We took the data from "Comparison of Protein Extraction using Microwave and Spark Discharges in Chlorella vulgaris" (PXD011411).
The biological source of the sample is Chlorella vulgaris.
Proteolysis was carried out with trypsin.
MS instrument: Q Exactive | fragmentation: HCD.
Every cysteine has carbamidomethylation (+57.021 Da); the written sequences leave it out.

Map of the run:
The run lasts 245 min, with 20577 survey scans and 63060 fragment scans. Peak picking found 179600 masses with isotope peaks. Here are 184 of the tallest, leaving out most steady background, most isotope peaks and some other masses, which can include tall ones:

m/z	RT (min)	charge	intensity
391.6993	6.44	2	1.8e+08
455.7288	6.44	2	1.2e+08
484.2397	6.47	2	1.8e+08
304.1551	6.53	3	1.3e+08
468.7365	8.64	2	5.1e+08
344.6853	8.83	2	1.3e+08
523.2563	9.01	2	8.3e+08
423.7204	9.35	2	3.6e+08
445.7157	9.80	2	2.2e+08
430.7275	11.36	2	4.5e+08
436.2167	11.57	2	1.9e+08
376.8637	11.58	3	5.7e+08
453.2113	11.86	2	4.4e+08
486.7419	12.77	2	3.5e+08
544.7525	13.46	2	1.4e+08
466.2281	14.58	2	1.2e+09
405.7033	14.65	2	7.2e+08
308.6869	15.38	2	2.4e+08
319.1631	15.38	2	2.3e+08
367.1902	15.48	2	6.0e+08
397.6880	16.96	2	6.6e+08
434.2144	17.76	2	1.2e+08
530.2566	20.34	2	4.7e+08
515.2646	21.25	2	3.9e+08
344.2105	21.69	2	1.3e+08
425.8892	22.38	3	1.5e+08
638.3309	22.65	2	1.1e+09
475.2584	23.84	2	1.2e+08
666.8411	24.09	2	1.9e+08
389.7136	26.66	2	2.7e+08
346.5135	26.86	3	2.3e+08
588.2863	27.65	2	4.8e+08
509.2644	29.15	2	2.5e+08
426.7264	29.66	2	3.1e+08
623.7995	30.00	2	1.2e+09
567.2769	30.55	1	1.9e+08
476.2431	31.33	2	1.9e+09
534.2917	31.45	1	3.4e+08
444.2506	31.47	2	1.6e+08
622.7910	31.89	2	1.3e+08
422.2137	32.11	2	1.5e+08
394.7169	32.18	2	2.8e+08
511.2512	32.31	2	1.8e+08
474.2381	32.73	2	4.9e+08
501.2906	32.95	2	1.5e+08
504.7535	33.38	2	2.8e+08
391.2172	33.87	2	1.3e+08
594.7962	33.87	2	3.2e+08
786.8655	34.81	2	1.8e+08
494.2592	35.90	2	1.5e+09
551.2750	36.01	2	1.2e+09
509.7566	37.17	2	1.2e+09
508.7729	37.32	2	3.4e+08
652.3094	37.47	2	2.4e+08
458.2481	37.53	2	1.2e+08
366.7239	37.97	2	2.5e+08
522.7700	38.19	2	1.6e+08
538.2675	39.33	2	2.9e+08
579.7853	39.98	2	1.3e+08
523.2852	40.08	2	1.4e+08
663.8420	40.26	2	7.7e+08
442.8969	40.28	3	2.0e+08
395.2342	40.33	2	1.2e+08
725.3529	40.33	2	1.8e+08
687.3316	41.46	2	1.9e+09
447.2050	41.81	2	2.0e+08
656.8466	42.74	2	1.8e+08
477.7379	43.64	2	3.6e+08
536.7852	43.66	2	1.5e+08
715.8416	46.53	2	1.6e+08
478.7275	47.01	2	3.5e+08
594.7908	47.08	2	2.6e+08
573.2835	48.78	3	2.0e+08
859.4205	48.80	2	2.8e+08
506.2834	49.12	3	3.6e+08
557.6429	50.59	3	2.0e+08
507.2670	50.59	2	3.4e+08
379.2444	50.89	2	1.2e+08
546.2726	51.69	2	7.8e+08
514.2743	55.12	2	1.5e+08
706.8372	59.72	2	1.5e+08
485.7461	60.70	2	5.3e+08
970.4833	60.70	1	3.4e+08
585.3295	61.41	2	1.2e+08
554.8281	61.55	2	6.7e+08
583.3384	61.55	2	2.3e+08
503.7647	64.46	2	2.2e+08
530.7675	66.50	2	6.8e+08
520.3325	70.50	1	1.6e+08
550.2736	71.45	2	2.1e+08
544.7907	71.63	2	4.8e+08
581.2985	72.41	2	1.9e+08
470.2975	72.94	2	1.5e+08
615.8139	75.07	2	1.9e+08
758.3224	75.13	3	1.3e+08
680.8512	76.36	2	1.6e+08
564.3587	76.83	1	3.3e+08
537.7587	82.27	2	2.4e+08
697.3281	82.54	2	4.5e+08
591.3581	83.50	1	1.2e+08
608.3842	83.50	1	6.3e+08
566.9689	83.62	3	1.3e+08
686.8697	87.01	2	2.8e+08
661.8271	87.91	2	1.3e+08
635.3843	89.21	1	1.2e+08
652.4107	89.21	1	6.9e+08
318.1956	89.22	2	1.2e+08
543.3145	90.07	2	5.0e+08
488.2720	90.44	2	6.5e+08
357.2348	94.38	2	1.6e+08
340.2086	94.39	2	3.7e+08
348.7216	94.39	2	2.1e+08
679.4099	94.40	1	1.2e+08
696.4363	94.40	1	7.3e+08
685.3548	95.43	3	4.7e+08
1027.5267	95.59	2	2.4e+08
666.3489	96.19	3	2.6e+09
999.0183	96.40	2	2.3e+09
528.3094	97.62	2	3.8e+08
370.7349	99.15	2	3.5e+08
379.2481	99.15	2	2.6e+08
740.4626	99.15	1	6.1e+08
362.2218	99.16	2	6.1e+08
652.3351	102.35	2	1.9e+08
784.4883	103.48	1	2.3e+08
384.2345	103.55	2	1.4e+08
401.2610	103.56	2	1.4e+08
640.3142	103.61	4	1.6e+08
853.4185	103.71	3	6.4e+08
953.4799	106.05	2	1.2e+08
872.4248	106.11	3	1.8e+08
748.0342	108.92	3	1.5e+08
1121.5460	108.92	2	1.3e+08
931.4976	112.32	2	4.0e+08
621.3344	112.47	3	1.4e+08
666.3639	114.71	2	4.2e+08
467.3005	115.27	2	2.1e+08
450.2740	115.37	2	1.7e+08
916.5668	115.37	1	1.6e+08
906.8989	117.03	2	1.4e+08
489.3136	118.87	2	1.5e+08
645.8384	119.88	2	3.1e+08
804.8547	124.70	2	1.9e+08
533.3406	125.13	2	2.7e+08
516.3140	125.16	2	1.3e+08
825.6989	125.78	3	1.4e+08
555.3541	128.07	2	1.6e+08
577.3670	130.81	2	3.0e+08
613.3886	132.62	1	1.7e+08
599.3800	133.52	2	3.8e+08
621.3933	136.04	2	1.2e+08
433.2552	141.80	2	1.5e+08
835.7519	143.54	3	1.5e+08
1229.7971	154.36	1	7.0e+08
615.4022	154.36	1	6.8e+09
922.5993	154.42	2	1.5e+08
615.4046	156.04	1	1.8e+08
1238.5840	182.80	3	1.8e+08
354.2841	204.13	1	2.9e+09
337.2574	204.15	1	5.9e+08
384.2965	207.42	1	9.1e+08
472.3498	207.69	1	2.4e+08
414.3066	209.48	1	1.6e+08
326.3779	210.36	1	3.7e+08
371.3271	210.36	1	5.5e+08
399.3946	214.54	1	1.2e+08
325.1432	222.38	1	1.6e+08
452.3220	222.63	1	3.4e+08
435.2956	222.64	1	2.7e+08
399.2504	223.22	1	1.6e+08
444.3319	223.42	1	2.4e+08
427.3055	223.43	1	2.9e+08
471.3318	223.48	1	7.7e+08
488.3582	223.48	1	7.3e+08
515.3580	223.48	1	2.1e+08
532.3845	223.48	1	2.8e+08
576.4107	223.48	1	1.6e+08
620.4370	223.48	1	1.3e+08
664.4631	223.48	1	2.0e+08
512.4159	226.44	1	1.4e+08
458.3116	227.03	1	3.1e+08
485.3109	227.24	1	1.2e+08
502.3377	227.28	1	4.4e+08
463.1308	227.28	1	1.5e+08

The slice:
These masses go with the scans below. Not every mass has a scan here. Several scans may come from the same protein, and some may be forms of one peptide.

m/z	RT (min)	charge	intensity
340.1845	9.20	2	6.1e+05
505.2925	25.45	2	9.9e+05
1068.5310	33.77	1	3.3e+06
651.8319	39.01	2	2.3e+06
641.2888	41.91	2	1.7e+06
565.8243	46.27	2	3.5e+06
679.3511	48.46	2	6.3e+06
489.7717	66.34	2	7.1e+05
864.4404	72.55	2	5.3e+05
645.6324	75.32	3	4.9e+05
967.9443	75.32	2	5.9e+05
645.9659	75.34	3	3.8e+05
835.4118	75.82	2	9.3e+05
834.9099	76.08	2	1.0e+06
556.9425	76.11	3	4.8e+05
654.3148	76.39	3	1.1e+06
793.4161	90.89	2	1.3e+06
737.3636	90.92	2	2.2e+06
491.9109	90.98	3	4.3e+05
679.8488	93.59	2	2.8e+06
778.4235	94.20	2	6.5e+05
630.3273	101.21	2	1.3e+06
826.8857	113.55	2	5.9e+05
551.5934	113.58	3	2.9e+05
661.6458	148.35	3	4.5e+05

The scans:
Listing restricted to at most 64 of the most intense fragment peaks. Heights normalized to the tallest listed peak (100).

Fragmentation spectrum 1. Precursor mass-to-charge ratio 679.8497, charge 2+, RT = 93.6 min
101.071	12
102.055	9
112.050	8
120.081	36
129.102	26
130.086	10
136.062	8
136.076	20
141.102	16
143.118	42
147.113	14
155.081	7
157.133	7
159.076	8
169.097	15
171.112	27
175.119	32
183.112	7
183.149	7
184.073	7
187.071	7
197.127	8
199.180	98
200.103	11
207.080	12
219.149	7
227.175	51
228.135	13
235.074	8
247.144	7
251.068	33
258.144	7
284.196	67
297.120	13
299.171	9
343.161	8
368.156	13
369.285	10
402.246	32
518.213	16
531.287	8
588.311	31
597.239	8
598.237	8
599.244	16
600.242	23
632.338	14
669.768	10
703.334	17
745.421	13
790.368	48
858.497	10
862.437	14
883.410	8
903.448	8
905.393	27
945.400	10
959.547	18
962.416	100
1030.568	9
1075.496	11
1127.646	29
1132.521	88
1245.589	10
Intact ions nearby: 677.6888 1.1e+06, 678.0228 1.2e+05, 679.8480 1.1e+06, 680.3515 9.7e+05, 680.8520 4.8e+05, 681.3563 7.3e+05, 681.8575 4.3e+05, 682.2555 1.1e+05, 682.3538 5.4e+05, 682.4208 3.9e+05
What each peak is: 175.12: y1, 402.25: y3, 588.31: y5, 703.33: y6, 790.37: y7, 905.39: y8, 962.42: y9, 1075.50: y10, 1132.52: y11, 227.18: b2, 284.20: b3, 199.18: a2, 143.12: LG-CO internal, 159.08: DA-CO internal, 171.11: LG internal, 187.07: DA internal, 228.14: NL internal, 343.16: DNL internal
Call: ILGLGDSDADNLR (confidence 99%)
Protein: Uncharacterized protein (D9Q98_001502, A0A9D4U0J6)

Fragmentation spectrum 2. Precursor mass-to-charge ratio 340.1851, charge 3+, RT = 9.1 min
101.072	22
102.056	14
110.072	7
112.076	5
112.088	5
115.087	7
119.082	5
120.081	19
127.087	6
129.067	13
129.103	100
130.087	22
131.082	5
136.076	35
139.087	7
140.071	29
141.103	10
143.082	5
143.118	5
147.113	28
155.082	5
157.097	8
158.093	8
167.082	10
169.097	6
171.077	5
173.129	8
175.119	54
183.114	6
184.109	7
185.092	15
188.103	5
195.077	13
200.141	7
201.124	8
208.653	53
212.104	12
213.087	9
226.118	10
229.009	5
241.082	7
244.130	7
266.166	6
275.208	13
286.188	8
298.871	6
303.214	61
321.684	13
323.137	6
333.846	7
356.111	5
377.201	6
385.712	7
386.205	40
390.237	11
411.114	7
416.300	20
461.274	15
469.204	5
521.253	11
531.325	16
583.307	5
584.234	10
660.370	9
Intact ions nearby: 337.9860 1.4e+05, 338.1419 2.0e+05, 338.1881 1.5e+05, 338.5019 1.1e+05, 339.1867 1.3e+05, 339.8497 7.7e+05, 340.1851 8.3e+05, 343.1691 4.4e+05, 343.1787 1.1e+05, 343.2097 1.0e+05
What each peak is: 175.12: y1, 303.21: y2, 416.30: y3, 208.65: y3(2+), 531.33: y4, 266.17: y4(2+), 660.37: y5, 158.09: y1-NH3, 286.19: y2-NH3, 200.14: y3-NH3(2+), 321.68: y5-H2O(2+), 385.71: y6-H2O(2+), 386.21: y6-NH3(2+), 212.10: b2-H2O, 213.09: b2-NH3, 469.20: b4-H2O, 584.23: b5-H2O, 101.07: a1, 333.85: parent-H2O(3+), 102.06: immonium E, 112.09: immonium R-NH3
Call: QTQEDIKR selected as M+1 (confidence 99%)
Protein: ATP synthase subunit b, chloroplastic (atpF, P56296)

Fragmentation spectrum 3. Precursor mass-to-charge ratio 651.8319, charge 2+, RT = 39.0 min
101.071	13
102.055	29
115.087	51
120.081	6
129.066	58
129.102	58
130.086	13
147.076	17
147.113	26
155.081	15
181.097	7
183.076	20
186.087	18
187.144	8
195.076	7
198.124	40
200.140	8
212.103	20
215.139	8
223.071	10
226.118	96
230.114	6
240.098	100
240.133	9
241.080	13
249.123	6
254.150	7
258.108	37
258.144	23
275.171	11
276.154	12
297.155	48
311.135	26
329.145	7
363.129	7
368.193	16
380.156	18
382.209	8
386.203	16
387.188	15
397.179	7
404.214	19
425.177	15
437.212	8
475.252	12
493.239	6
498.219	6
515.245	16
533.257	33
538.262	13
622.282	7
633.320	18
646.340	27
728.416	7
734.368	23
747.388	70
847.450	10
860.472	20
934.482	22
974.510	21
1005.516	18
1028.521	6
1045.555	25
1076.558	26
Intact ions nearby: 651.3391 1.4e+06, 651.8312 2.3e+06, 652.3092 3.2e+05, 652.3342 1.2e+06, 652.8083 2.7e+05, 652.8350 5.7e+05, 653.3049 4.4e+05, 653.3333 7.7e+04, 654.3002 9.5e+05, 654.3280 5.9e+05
What each peak is: 147.11: y1, 276.15: y2, 404.21: y3, 533.26: y4, 646.34: y5, 747.39: y6, 860.47: y7, 974.51: y8, 1045.56: y9, 258.11: b2, 329.15: b3, 129.10: y1-H2O, 130.09: y1-NH3, 258.14: y2-H2O, 386.20: y3-H2O, 387.19: y3-NH3, 515.25: y4-H2O, 1028.52: y9-NH3, 240.10: b2-H2O, 241.08: b2-NH3, 311.14: b3-H2O, 425.18: b4-H2O, 538.26: b5-H2O, 102.06: a1, 230.11: a2, 186.09: AN internal, 187.14: IT-CO internal, 215.14: IT internal, 101.07: immonium Q
Call: EQANITIEQEK (confidence 99%)
Protein: a variant or close relative of ATP synthase subunit b, chloroplastic (atpF, P56296)

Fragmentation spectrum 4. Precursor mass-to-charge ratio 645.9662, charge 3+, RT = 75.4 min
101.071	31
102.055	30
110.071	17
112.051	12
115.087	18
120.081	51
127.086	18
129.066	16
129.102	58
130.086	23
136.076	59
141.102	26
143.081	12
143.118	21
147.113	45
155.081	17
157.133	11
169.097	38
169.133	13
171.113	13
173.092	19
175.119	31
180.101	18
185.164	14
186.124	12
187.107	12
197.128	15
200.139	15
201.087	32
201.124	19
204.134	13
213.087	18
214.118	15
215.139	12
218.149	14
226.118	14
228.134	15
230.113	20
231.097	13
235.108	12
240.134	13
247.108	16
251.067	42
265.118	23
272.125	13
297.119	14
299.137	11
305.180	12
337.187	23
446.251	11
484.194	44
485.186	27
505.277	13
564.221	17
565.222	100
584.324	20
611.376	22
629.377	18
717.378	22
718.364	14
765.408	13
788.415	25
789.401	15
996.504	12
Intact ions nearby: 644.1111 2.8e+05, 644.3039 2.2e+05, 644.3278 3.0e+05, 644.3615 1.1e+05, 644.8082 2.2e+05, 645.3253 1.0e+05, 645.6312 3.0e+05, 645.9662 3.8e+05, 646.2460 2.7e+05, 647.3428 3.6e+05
What each peak is: 147.11: y1, 717.38: y7, 788.42: y8, 201.09: b2, 272.13: b3, 129.10: y1-H2O, 130.09: y1-NH3, 173.09: a2, 102.06: immonium E
Call: AEADAEASSSDIAAAEAEVK selected as M+1 (confidence 80%); anything else (confidence 20%)
Protein: Uncharacterized protein (D9Q98_001502, A0A9D4U0J6), if the peptide is right

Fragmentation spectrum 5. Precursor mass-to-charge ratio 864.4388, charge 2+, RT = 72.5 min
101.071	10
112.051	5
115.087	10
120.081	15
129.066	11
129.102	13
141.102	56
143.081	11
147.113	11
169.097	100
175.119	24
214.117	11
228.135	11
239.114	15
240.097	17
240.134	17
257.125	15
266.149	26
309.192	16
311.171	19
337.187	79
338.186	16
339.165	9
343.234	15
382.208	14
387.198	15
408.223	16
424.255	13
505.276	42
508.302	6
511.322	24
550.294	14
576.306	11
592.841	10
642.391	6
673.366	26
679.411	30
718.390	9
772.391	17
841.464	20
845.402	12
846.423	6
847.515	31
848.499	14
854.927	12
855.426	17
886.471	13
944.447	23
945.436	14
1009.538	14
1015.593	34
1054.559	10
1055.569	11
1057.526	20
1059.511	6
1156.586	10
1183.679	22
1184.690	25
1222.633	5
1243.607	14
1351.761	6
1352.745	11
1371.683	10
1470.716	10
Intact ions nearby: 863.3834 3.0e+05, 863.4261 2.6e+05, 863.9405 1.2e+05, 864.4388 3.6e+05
What each peak is: 175.12: y1, 387.20: y3, 772.39: y7, 944.45: y9, 1057.53: y10, 1156.59: y11, 1243.61: y12, 1371.68: y13, 257.13: b2, 239.11: b2-H2O, 240.10: b2-NH3, 338.19: b3-H2O, 339.17: b3-NH3, 101.07: a1, 854.93: parent-H2O(2+), 855.43: parent-NH3(2+)
Call: QQVQSVLGDGNLTPDR selected as M+1 (confidence 99%)
Protein: Uncharacterized protein (D9Q98_001502, A0A9D4U0J6)

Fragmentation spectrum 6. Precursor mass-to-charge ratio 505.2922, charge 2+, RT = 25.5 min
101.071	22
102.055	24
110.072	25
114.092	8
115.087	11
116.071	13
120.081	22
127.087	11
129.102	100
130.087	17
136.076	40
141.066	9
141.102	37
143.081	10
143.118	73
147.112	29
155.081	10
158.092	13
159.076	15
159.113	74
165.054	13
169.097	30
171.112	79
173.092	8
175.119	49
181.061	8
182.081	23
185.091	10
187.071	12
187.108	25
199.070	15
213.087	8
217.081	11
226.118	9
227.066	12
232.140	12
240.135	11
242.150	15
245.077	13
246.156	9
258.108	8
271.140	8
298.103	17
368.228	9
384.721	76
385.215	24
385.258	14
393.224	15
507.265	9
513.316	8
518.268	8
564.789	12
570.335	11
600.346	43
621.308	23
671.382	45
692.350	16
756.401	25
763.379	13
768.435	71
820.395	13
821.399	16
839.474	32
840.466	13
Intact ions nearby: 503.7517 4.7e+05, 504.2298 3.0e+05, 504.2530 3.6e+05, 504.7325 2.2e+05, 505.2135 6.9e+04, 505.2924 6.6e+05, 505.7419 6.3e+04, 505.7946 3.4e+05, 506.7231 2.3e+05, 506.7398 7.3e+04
What each peak is: 175.12: y1, 385.26: y3, 513.32: y4, 600.35: y5, 671.38: y6, 768.44: y7, 384.72: y7(2+), 839.47: y8, 171.11: b2, 242.15: b3, 158.09: y1-NH3, 368.23: y3-NH3, 143.12: a2, 240.14: APA internal, 101.07: immonium Q
Call: AVAPASQPIR (confidence 99%)
Protein: Uncharacterized protein (D9Q98_006340, A0A9D4YV82)
Looks chimeric with: EDAANNFAR, 2+, precursor 504.23. Ions: 245.08: b2, 246.16: y2, 393.22: y3, 507.27: y4, 621.31: y5, 692.35: y6, 763.38: y7

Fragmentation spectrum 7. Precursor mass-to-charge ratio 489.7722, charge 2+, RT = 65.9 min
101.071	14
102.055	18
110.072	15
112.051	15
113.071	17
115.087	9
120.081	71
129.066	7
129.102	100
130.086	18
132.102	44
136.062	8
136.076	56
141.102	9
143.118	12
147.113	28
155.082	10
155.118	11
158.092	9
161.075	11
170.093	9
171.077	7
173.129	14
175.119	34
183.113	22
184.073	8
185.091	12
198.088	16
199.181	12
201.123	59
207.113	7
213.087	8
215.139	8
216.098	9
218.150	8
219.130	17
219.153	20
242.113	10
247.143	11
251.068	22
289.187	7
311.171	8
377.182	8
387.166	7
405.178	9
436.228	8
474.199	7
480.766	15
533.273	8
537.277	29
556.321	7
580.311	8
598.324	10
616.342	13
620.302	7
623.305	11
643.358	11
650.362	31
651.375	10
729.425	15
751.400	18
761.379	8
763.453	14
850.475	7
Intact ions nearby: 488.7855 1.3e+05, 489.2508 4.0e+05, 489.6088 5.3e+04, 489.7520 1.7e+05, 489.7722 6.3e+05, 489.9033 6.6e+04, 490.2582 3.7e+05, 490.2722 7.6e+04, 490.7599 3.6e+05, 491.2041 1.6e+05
What each peak is: 175.12: y1, 436.23: y3, 537.28: y4, 650.36: y5, 763.45: y6, 850.48: y7, 216.10: b2, 158.09: y1-NH3, 198.09: b2-H2O, 311.17: b3-H2O, 101.07: a1, 480.77: parent-H2O(2+), 120.08: immonium F
Call: QSILTNFR (confidence 99%)
Protein: ATP synthase subunit b, chloroplastic (atpF, P56296)

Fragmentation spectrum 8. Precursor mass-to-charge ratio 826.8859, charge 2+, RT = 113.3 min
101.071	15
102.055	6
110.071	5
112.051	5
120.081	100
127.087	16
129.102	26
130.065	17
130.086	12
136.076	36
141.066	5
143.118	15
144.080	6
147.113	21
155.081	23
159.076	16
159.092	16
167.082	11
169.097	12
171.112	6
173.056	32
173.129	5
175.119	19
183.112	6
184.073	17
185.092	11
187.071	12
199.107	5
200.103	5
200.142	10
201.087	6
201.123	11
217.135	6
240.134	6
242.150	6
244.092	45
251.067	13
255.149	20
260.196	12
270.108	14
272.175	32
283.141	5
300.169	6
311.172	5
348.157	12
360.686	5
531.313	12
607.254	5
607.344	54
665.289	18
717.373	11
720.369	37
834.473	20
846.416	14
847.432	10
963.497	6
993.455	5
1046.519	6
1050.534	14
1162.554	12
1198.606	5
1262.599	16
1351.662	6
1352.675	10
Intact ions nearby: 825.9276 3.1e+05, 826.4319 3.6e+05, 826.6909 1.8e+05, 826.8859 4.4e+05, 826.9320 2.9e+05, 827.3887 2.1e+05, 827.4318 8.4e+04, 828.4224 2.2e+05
What each peak is: 147.11: y1, 260.20: y2, 531.31: y5, 717.37: y7, 846.42: y8, 1046.52: y10, 1262.60: y12, 173.06: b2, 244.09: b3, 129.10: y1-H2O, 130.09: y1-NH3, 102.06: immonium E, 120.08: immonium F
Call: DGAFTDSLEADAAELK (confidence 99%)
Protein: Uncharacterized protein (D9Q98_001502, A0A9D4U0J6)

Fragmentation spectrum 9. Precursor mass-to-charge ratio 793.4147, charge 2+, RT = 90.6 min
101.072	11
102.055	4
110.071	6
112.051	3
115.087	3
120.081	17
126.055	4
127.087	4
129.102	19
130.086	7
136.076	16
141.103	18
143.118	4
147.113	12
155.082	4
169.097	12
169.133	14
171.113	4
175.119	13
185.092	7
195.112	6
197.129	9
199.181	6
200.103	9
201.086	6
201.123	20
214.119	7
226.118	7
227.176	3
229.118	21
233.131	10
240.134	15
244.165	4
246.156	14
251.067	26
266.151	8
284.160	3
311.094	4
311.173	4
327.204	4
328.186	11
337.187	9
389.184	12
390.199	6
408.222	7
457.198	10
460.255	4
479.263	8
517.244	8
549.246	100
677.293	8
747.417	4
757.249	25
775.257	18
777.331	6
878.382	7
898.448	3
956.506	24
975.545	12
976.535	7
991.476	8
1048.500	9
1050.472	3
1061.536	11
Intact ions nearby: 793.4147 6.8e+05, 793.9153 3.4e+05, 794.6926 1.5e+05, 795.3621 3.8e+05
What each peak is: 147.11: y1, 390.20: y4, 956.51: y10, 389.18: b3, 517.24: b4, 129.10: y1-H2O, 130.09: y1-NH3, 197.13: b2-CH4SO, 233.13: a2, 101.07: immonium Q
Call: M(ox)LQQLPADLGIDAGK (confidence 90%)
Protein: Uncharacterized protein (D9Q98_001502, A0A9D4U0J6)

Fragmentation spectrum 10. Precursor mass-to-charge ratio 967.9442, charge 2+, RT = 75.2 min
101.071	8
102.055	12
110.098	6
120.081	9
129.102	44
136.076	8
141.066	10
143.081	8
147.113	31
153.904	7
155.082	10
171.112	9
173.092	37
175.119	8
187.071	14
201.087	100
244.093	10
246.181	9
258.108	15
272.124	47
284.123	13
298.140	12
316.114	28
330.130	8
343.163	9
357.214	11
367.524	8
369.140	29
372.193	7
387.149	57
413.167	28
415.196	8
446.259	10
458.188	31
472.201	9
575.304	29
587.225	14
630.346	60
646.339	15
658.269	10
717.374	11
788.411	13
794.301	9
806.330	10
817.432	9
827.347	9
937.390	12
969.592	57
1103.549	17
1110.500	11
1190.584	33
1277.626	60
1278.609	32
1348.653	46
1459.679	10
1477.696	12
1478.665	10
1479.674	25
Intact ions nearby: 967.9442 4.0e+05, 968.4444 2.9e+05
What each peak is: 147.11: y1, 246.18: y2, 446.26: y4, 575.30: y5, 646.34: y6, 717.37: y7, 788.41: y8, 1103.55: y11, 1190.58: y12, 1277.63: y13, 1348.65: y14, 1477.70: y15, 201.09: b2, 272.12: b3, 387.15: b4, 458.19: b5, 587.23: b6, 658.27: b7, 129.10: y1-H2O, 357.21: y3-H2O, 1459.68: y15-H2O, 369.14: b4-H2O, 173.09: a2, 143.08: AA internal, 187.07: AD internal, 258.11: ADA internal, 316.11: EAD internal, 330.13: EAE internal, 343.16: AAAE internal, 102.06: immonium E
Call: AEADAEASSSDIAAAEAEVK (confidence 99%)
Protein: Uncharacterized protein (D9Q98_001502, A0A9D4U0J6)

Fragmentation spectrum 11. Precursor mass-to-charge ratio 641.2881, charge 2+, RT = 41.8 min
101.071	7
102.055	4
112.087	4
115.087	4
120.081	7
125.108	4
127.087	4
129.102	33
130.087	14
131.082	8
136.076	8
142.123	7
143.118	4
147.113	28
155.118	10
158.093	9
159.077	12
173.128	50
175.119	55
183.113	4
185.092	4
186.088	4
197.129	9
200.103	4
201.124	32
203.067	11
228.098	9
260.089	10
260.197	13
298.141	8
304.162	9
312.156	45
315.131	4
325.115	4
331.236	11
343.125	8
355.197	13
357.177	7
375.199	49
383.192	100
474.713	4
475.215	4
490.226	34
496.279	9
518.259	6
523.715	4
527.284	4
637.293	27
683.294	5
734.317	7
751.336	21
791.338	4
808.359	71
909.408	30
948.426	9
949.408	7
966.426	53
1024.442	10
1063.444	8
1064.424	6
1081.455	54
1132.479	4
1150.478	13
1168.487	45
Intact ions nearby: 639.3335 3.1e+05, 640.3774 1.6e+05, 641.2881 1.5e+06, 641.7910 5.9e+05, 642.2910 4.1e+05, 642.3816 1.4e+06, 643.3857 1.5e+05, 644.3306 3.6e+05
What each peak is: 175.12: y1, 304.16: y2, 375.20: y3, 490.23: y4, 637.29: y5, 751.34: y6, 808.36: y7, 909.41: y8, 966.43: y9, 1081.46: y10, 1168.49: y11, 201.12: b2, 158.09: y1-NH3, 734.32: y6-NH3, 791.34: y7-NH3, 948.43: y9-H2O, 949.41: y9-NH3, 474.71: y9-H2O(2+), 1063.44: y10-H2O, 1064.42: y10-NH3, 1150.48: y11-H2O, 183.11: b2-H2O, 298.14: b3-H2O, 173.13: a2, 131.08: GT-CO internal, 159.08: GT internal, 203.07: SD internal, 260.09: SDG internal, 102.06: immonium E, 112.09: immonium R-NH3, 120.08: immonium F, 475.22: y9-H2O(2+) 13C
Call: LSDGTGNFDAER (confidence 99%)
Protein: Uncharacterized protein (D9Q98_001502, A0A9D4U0J6)

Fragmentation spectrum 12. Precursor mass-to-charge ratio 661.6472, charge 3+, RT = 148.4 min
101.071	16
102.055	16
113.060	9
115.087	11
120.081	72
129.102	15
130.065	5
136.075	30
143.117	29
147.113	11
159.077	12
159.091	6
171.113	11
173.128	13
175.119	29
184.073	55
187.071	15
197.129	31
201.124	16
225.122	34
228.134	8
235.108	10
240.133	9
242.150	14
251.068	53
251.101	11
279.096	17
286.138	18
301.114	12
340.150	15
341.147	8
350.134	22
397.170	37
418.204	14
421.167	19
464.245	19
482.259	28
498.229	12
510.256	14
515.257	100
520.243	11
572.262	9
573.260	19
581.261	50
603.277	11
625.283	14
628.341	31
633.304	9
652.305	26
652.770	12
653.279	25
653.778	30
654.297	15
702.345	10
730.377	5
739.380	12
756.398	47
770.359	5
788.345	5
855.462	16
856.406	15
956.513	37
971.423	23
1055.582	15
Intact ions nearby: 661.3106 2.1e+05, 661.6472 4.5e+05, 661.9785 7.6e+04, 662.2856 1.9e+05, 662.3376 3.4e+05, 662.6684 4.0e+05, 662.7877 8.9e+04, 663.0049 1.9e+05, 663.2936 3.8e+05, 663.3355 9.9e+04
What each peak is: 175.12: y1, 418.20: y3, 652.31: y5, 856.41: y7, 971.42: y8, 187.07: b2, 286.14: b3, 770.36: b8, 633.30: y12-H2O(2+), 159.08: a2, 101.07: immonium Q, 120.08: immonium F
Call: DAVNDALAAGIDGFSFQDR selected as M+1 (confidence 90%)
Protein: Uncharacterized protein (D9Q98_001502, A0A9D4U0J6)

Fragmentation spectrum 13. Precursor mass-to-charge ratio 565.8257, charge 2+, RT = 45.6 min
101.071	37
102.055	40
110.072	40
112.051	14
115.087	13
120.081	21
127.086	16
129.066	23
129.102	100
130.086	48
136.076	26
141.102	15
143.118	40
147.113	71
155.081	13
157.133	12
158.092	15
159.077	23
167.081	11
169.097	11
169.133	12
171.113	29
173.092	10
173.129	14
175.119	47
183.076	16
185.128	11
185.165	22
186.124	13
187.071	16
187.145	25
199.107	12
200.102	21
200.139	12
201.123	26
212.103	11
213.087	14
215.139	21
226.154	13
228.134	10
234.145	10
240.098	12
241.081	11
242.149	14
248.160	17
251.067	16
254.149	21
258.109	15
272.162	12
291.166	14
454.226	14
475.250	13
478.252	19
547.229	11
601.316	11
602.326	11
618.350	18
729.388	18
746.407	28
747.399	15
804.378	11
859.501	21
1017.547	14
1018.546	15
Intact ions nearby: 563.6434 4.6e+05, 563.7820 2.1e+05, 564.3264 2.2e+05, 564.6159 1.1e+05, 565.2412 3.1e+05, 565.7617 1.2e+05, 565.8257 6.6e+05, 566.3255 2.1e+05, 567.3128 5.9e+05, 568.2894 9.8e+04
What each peak is: 147.11: y1, 618.35: y5, 746.41: y6, 859.50: y7, 1017.55: y9, 171.11: b2, 272.16: b3, 129.10: y1-H2O, 130.09: y1-NH3, 601.32: y5-NH3, 729.39: y6-NH3, 254.15: b3-H2O, 143.12: a2, 101.07: immonium Q, 102.06: immonium E, 1018.55: y9 13C
Call: LGTLQQETLK (confidence 99%)
Protein: ATP synthase subunit b, chloroplastic (atpF, P56296)

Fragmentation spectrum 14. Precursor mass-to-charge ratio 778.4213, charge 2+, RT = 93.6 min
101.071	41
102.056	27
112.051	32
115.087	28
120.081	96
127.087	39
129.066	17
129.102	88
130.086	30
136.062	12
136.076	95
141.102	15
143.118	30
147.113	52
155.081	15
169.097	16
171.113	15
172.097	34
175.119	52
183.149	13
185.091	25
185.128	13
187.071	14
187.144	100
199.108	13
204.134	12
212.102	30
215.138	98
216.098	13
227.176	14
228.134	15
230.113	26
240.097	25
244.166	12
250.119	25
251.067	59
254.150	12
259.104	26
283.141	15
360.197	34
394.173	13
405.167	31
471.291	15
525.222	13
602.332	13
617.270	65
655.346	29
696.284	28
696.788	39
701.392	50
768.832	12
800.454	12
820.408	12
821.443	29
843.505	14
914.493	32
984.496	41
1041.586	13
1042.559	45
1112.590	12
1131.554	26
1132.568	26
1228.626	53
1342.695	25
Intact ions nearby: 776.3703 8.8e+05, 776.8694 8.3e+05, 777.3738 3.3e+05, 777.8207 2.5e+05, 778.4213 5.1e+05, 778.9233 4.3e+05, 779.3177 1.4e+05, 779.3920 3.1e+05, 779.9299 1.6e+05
What each peak is: 175.12: y1, 360.20: y3, 701.39: y6, 800.45: y7, 914.49: y8, 1042.56: y10, 1228.63: y12, 215.14: b2, 187.14: a2, 101.07: immonium Q, 102.06: immonium E
Call: TLLGEGANVVLEGQR (confidence 90%)
Protein: Uncharacterized protein (D9Q98_003493, A0A9D4YZ04)

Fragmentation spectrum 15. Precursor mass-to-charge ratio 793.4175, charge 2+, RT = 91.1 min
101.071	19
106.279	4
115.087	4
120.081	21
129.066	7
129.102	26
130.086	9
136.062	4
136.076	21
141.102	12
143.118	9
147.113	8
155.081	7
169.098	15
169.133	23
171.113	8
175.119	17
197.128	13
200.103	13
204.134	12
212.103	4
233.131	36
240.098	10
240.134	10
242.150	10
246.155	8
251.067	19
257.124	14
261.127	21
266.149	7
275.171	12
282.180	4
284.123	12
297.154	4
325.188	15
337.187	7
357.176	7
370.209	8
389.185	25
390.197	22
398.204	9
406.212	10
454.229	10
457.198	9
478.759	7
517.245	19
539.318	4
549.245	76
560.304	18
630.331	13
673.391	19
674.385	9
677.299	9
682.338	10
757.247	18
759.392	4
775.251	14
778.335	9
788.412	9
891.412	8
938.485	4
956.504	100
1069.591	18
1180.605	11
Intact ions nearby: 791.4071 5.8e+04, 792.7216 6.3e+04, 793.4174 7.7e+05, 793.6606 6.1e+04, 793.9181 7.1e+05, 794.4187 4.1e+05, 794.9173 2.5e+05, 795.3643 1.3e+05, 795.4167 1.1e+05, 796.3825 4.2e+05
The same precursor as scan 9. The peaks in common include that scan's b3, b4, y1, y4 and y10.
What each peak is: 147.11: y1, 204.13: y2, 275.17: y3, 390.20: y4, 560.30: y6, 673.39: y7, 788.41: y8, 956.50: y10, 478.76: y10(2+), 1069.59: y11, 261.13: b2, 389.19: b3, 517.25: b4, 630.33: b5, 129.10: y1-H2O, 130.09: y1-NH3, 938.49: y10-H2O, 1180.61: y12-NH3, 197.13: b2-CH4SO, 325.19: b3-CH4SO, 233.13: a2, 282.18: LPA internal, 284.12: PAD internal, 357.18: ADLG internal, 370.21: LQQ internal, 454.23: PADLG internal, 101.07: immonium Q
Call: M(ox)LQQLPADLGIDAGK (confidence 99%)
Protein: Uncharacterized protein (D9Q98_001502, A0A9D4U0J6)

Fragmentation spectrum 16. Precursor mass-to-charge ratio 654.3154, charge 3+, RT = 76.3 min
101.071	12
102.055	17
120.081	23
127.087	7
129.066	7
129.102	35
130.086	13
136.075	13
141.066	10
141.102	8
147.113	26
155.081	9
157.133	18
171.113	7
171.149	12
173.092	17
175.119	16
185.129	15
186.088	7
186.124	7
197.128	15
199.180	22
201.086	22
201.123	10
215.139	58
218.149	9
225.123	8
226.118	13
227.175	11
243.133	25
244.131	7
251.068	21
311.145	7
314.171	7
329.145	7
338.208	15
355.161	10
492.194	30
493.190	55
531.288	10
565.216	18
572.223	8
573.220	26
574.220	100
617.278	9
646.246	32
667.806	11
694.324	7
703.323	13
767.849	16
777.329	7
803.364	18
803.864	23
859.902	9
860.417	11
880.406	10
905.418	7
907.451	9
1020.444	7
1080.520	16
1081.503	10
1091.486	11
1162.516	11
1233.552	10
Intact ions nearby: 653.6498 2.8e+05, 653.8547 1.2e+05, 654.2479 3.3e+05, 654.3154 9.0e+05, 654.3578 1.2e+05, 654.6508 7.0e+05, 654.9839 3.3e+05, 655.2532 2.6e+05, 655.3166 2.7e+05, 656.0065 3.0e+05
What each peak is: 147.11: y1, 218.15: y2, 777.33: y7, 905.42: y8, 1020.44: y9, 1091.49: y10, 1162.52: y11, 1233.55: y12, 617.28: y12(2+), 667.81: y13(2+), 703.32: y14(2+), 767.85: y15(2+), 803.36: y16(2+), 859.90: y17(2+), 243.13: b2, 129.10: y1-H2O, 130.09: y1-NH3, 201.12: y2-NH3, 694.32: y14-H2O(2+), 907.45: y18-H2O(2+), 225.12: b2-H2O, 338.21: b3-H2O, 102.06: a1, 215.14: a2, 226.12: ATA-H2O internal, 244.13: ATA internal, 314.17: LAE internal, 329.15: AAAD internal, 803.86: y16(2+) 13C
Call: ELLAEATAAADKEDDEAAK (confidence 99%)
Protein: Uncharacterized protein (D9Q98_001502, A0A9D4U0J6)

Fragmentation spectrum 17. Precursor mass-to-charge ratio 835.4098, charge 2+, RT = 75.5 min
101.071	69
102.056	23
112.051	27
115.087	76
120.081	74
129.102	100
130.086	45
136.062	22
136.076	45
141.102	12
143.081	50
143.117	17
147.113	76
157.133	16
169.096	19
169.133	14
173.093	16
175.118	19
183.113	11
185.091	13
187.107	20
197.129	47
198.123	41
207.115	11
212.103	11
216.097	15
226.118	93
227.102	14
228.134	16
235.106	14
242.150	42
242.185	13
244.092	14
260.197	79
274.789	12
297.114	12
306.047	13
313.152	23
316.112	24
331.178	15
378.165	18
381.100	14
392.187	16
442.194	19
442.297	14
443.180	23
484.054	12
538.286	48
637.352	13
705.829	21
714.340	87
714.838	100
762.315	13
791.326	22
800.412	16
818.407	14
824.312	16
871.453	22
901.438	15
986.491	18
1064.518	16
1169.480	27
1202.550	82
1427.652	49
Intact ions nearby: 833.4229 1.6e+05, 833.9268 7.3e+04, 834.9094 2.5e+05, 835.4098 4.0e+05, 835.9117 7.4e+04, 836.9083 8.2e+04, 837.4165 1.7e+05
What each peak is: 147.11: y1, 260.20: y2, 538.29: y4, 637.35: y5, 800.41: y6, 871.45: y7, 986.49: y8, 1202.55: y10, 1427.65: y12, 714.34: y12(2+), 143.08: b2, 242.15: b3, 129.10: y1-H2O, 130.09: y1-NH3, 242.19: y2-H2O, 705.83: y12-NH3(2+), 115.09: a2, 313.15: PQS internal, 316.11: EDA internal, 378.17: VYD internal, 442.19: PQSE internal, 101.07: immonium Q, 102.06: immonium E, 136.08: immonium Y, 714.84: y12(2+) 13C
Call: AAVPQSEDAYVYDIK selected as M+1 (confidence 99%)
Protein: Uncharacterized protein (D9Q98_006340, A0A9D4YV82)

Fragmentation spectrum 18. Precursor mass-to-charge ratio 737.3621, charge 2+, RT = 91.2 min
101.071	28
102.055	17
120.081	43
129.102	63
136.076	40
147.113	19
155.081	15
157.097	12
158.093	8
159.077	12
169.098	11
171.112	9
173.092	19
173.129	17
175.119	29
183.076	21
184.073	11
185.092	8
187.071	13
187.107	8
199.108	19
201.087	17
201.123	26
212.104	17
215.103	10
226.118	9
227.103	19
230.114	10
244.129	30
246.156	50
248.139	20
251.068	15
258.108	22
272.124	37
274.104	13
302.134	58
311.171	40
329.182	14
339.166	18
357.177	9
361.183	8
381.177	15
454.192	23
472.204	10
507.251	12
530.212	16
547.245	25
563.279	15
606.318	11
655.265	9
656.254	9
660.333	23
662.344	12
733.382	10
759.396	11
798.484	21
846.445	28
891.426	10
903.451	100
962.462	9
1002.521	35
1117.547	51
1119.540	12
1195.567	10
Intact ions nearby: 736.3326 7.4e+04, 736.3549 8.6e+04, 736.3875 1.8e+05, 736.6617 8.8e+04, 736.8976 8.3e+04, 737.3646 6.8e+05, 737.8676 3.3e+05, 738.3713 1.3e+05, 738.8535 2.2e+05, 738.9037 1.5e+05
What each peak is: 175.12: y1, 246.16: y2, 361.18: y3, 547.25: y5, 660.33: y6, 759.40: y7, 903.45: y9, 1002.52: y10, 1117.55: y11, 201.09: b2, 258.11: b3, 357.18: b4, 472.20: b5, 158.09: y1-NH3, 183.08: b2-H2O, 339.17: b4-H2O, 454.19: b5-H2O, 102.06: a1, 173.09: a2, 230.11: a3, 329.18: a4, 129.10: GV-CO internal, 157.10: GV internal, 159.08: GE-CO internal, 169.10: SV-H2O internal, 171.11: LG internal, 187.07: GE internal, 187.11: SV internal, 215.10: VD internal, 226.12: VGS-H2O internal, 244.13: VGS internal, 272.12: GVD internal
Call: EAGVDVGSVLGEDAR (confidence 99%)
Protein: Uncharacterized protein (D9Q98_001502, A0A9D4U0J6)

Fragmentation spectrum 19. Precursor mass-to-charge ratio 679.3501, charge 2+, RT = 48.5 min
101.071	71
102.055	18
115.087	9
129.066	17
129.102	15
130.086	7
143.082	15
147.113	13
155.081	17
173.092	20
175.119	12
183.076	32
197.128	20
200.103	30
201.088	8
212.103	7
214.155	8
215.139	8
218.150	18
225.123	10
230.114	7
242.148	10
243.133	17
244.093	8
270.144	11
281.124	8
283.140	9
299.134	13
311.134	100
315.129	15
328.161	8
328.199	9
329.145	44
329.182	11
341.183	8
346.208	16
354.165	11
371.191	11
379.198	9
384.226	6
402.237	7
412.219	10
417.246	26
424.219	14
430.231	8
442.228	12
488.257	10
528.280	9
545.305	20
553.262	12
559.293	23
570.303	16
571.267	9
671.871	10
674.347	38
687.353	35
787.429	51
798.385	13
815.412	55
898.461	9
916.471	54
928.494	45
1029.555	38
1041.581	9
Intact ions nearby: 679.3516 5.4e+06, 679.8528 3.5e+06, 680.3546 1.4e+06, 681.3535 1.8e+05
What each peak is: 147.11: y1, 218.15: y2, 346.21: y3, 417.25: y4, 545.31: y5, 674.35: y6, 787.43: y7, 916.47: y8, 1029.56: y9, 201.09: b2, 329.15: b3, 442.23: b4, 571.27: b5, 129.10: y1-H2O, 130.09: y1-NH3, 328.20: y3-H2O, 329.18: y3-NH3, 528.28: y5-NH3, 898.46: y8-H2O, 570.30: y10-H2O(2+), 183.08: b2-H2O, 311.13: b3-H2O, 424.22: b4-H2O, 553.26: b5-H2O, 102.06: a1, 173.09: a2, 200.10: AQ internal, 214.16: QL-CO internal, 215.14: LE-CO internal, 225.12: LE-H2O internal, 242.15: QL internal, 243.13: LE internal, 328.16: QAQ internal, 371.19: QLE internal, 101.07: immonium Q
Call: EAQLELEQAQAK (confidence 99%)
Protein: ATP synthase subunit b, chloroplastic (atpF, P56296)

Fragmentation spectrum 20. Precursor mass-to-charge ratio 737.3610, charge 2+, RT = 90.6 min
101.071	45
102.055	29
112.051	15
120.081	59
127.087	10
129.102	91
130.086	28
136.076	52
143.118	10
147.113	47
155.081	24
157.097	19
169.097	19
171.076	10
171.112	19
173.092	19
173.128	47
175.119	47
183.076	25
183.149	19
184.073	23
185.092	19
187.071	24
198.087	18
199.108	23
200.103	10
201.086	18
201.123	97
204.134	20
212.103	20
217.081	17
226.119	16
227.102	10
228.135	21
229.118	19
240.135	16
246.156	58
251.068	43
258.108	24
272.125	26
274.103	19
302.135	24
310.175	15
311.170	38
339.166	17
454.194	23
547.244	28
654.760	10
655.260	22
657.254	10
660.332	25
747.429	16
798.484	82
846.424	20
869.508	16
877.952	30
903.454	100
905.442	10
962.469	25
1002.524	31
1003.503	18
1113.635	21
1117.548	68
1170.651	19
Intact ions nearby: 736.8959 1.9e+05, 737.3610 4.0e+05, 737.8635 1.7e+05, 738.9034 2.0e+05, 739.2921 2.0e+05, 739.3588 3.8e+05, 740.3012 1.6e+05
The same precursor as scan 18. Shared peaks include scan 18's b3, y1, y2, y5, y6, y9, y10 and y11.
What each peak is: 175.12: y1, 246.16: y2, 547.24: y5, 660.33: y6, 846.42: y8, 903.45: y9, 1002.52: y10, 1117.55: y11, 201.09: b2, 258.11: b3, 183.08: b2-H2O, 339.17: b4-H2O, 454.19: b5-H2O, 102.06: a1, 173.09: a2, 228.14: AGV internal, 272.13: GVD internal
Call: EAGVDVGSVLGEDAR (confidence 99%)
Protein: Uncharacterized protein (D9Q98_001502, A0A9D4U0J6)

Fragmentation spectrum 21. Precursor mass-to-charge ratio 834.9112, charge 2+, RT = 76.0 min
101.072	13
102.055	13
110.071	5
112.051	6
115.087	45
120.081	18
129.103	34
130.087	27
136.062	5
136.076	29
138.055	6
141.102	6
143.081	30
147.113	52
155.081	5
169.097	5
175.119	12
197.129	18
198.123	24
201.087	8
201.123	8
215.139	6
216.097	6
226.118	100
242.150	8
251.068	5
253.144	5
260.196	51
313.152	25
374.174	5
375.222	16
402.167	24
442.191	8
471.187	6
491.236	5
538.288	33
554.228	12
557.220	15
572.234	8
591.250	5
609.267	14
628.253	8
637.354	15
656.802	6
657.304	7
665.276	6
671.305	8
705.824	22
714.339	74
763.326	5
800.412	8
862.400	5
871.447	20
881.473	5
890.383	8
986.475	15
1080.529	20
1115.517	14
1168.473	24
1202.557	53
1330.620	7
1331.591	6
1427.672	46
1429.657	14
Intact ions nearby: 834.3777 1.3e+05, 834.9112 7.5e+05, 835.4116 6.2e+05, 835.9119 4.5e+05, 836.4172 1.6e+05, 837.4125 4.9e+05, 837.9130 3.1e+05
What each peak is: 147.11: y1, 260.20: y2, 375.22: y3, 538.29: y4, 637.35: y5, 800.41: y6, 871.45: y7, 986.48: y8, 1115.52: y9, 1202.56: y10, 1330.62: y11, 1427.67: y12, 714.34: y12(2+), 143.08: b2, 242.15: b3, 129.10: y1-H2O, 130.09: y1-NH3, 656.80: y11-H2O(2+), 657.30: y11-NH3(2+), 705.82: y12-NH3(2+), 115.09: a2, 197.13: VP internal, 198.12: PQ-CO internal, 216.10: QS internal, 226.12: PQ internal, 313.15: PQS internal, 442.19: PQSE internal, 557.22: PQSED internal, 628.25: PQSEDA internal, 101.07: immonium Q, 102.06: immonium E, 136.08: immonium Y
Call: AAVPQSEDAYVYDIK (confidence 99%)
Protein: Uncharacterized protein (D9Q98_006340, A0A9D4YV82)

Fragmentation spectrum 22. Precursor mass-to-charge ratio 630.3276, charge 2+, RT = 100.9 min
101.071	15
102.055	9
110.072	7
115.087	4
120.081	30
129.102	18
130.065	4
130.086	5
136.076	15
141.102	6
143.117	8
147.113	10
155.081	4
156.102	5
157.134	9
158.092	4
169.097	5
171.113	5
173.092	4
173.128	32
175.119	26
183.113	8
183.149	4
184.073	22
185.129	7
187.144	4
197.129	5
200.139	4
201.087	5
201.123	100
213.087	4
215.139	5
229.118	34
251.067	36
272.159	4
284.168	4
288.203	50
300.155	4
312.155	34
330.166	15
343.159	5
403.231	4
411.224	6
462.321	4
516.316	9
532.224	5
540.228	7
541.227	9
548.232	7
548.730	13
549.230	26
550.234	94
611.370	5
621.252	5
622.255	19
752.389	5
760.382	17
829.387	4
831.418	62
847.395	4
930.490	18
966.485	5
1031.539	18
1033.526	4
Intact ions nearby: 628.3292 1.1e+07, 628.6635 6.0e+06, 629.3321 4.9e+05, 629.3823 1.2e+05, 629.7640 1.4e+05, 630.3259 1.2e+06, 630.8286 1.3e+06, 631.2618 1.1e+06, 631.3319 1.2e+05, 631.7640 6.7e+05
What each peak is: 175.12: y1, 288.20: y2, 403.23: y3, 516.32: y4, 760.38: y6, 831.42: y7, 930.49: y8, 1031.54: y9, 229.12: b2, 330.17: b3, 158.09: y1-NH3, 312.16: b3-H2O, 411.22: b4-H2O, 201.12: a2, 143.12: VA-CO internal, 171.11: VA internal, 173.09: AE-CO internal, 187.14: IT-CO internal, 197.13: IT-H2O internal, 201.09: AE internal, 215.14: IT internal, 272.16: TVA internal, 300.16: VAE internal, 102.06: immonium E
Call: DITVAEDLDLR (confidence 99%)
Protein: Uncharacterized protein (D9Q98_001502, A0A9D4U0J6)

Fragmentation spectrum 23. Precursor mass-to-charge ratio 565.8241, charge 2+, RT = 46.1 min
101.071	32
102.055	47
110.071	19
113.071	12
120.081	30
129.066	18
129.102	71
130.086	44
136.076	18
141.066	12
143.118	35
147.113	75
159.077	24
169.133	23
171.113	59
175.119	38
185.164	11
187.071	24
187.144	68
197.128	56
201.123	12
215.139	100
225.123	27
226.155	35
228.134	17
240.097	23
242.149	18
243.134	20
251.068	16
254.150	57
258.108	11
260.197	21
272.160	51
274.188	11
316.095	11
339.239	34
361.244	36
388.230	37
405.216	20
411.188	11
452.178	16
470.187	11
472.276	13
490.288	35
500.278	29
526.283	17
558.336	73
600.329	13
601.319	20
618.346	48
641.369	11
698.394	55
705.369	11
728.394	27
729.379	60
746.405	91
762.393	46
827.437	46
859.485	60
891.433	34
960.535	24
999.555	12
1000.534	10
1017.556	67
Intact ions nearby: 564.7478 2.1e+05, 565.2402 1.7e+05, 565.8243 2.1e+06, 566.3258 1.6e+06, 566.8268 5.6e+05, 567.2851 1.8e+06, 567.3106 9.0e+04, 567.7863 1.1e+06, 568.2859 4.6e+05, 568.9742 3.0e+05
The same precursor as scan 13. Recurring here: that scan's b2, b3, y1, y5, y6, y7 and y9.
What each peak is: 147.11: y1, 260.20: y2, 361.24: y3, 490.29: y4, 618.35: y5, 746.41: y6, 859.49: y7, 960.54: y8, 1017.56: y9, 171.11: b2, 272.16: b3, 129.10: y1-H2O, 130.09: y1-NH3, 472.28: y4-H2O, 600.33: y5-H2O, 601.32: y5-NH3, 728.39: y6-H2O, 729.38: y6-NH3, 999.56: y9-H2O, 1000.53: y9-NH3, 500.28: y9-H2O(2+), 254.15: b3-H2O, 143.12: a2, 141.07: GT-H2O internal, 159.08: GT internal, 187.14: TL-CO internal, 197.13: TL-H2O internal, 215.14: TL internal, 240.10: QE-H2O internal, 242.15: LQ internal, 258.11: QE internal, 101.07: immonium Q, 102.06: immonium E
Call: LGTLQQETLK (confidence 99%)
Protein: ATP synthase subunit b, chloroplastic (atpF, P56296)

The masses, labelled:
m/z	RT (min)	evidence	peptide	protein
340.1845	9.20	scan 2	QTQEDIKR selected as M+1	atpF
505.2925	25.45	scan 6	AVAPASQPIR	Uncharacterized protein (A0A9D4YV82)
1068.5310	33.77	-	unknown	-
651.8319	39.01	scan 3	EQANITIEQEK	a variant or close relative of atpF
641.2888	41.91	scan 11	LSDGTGNFDAER	Uncharacterized protein (A0A9D4U0J6)
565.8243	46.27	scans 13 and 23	LGTLQQETLK	atpF
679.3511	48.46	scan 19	EAQLELEQAQAK	atpF
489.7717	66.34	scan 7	QSILTNFR	atpF
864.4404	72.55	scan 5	QQVQSVLGDGNLTPDR selected as M+1	Uncharacterized protein (A0A9D4U0J6)
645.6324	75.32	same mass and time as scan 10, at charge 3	AEADAEASSSDIAAAEAEVK	Uncharacterized protein (A0A9D4U0J6)
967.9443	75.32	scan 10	AEADAEASSSDIAAAEAEVK	Uncharacterized protein (A0A9D4U0J6)
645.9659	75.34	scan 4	AEADAEASSSDIAAAEAEVK selected as M+1 (uncertain)	Uncharacterized protein (A0A9D4U0J6), if the peptide is right
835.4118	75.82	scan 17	AAVPQSEDAYVYDIK selected as M+1	Uncharacterized protein (A0A9D4YV82)
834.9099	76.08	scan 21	AAVPQSEDAYVYDIK	Uncharacterized protein (A0A9D4YV82)
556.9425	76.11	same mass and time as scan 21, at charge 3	AAVPQSEDAYVYDIK	Uncharacterized protein (A0A9D4YV82)
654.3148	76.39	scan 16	ELLAEATAAADKEDDEAAK	Uncharacterized protein (A0A9D4U0J6)
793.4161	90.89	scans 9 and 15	M(ox)LQQLPADLGIDAGK	Uncharacterized protein (A0A9D4U0J6)
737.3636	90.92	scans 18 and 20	EAGVDVGSVLGEDAR	Uncharacterized protein (A0A9D4U0J6)
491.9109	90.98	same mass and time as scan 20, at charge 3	EAGVDVGSVLGEDAR	Uncharacterized protein (A0A9D4U0J6)
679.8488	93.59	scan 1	ILGLGDSDADNLR	Uncharacterized protein (A0A9D4U0J6)
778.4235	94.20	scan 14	TLLGEGANVVLEGQR	Uncharacterized protein (A0A9D4YZ04)
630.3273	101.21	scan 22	DITVAEDLDLR	Uncharacterized protein (A0A9D4U0J6)
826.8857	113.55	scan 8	DGAFTDSLEADAAELK	Uncharacterized protein (A0A9D4U0J6)
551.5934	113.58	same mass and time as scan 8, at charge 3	DGAFTDSLEADAAELK	Uncharacterized protein (A0A9D4U0J6)
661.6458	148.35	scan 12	DAVNDALAAGIDGFSFQDR selected as M+1	Uncharacterized protein (A0A9D4U0J6)

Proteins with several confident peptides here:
- Scans 1, 5, 8, 9, 10, 11, 12, 15, 16, 18, 20 and 22: 10 peptides of Uncharacterized protein (D9Q98_001502, A0A9D4U0J6). These scans cover residues 376-391, 507-525, 648-686, 739-749, 816-831, 884-898, 910-936 and 1019-1031 of its 1052 residues. Scan 4 may belong here too.
- Scans 2, 3, 7, 13, 19 and 23: 5 peptides of ATP synthase subunit b, chloroplastic (atpF, P56296) or of its close relatives.
- Scans 6, 17 and 21: 2 peptides of Uncharacterized protein (D9Q98_006340, A0A9D4YV82). These scans cover residues 46-70 of its 133 residues.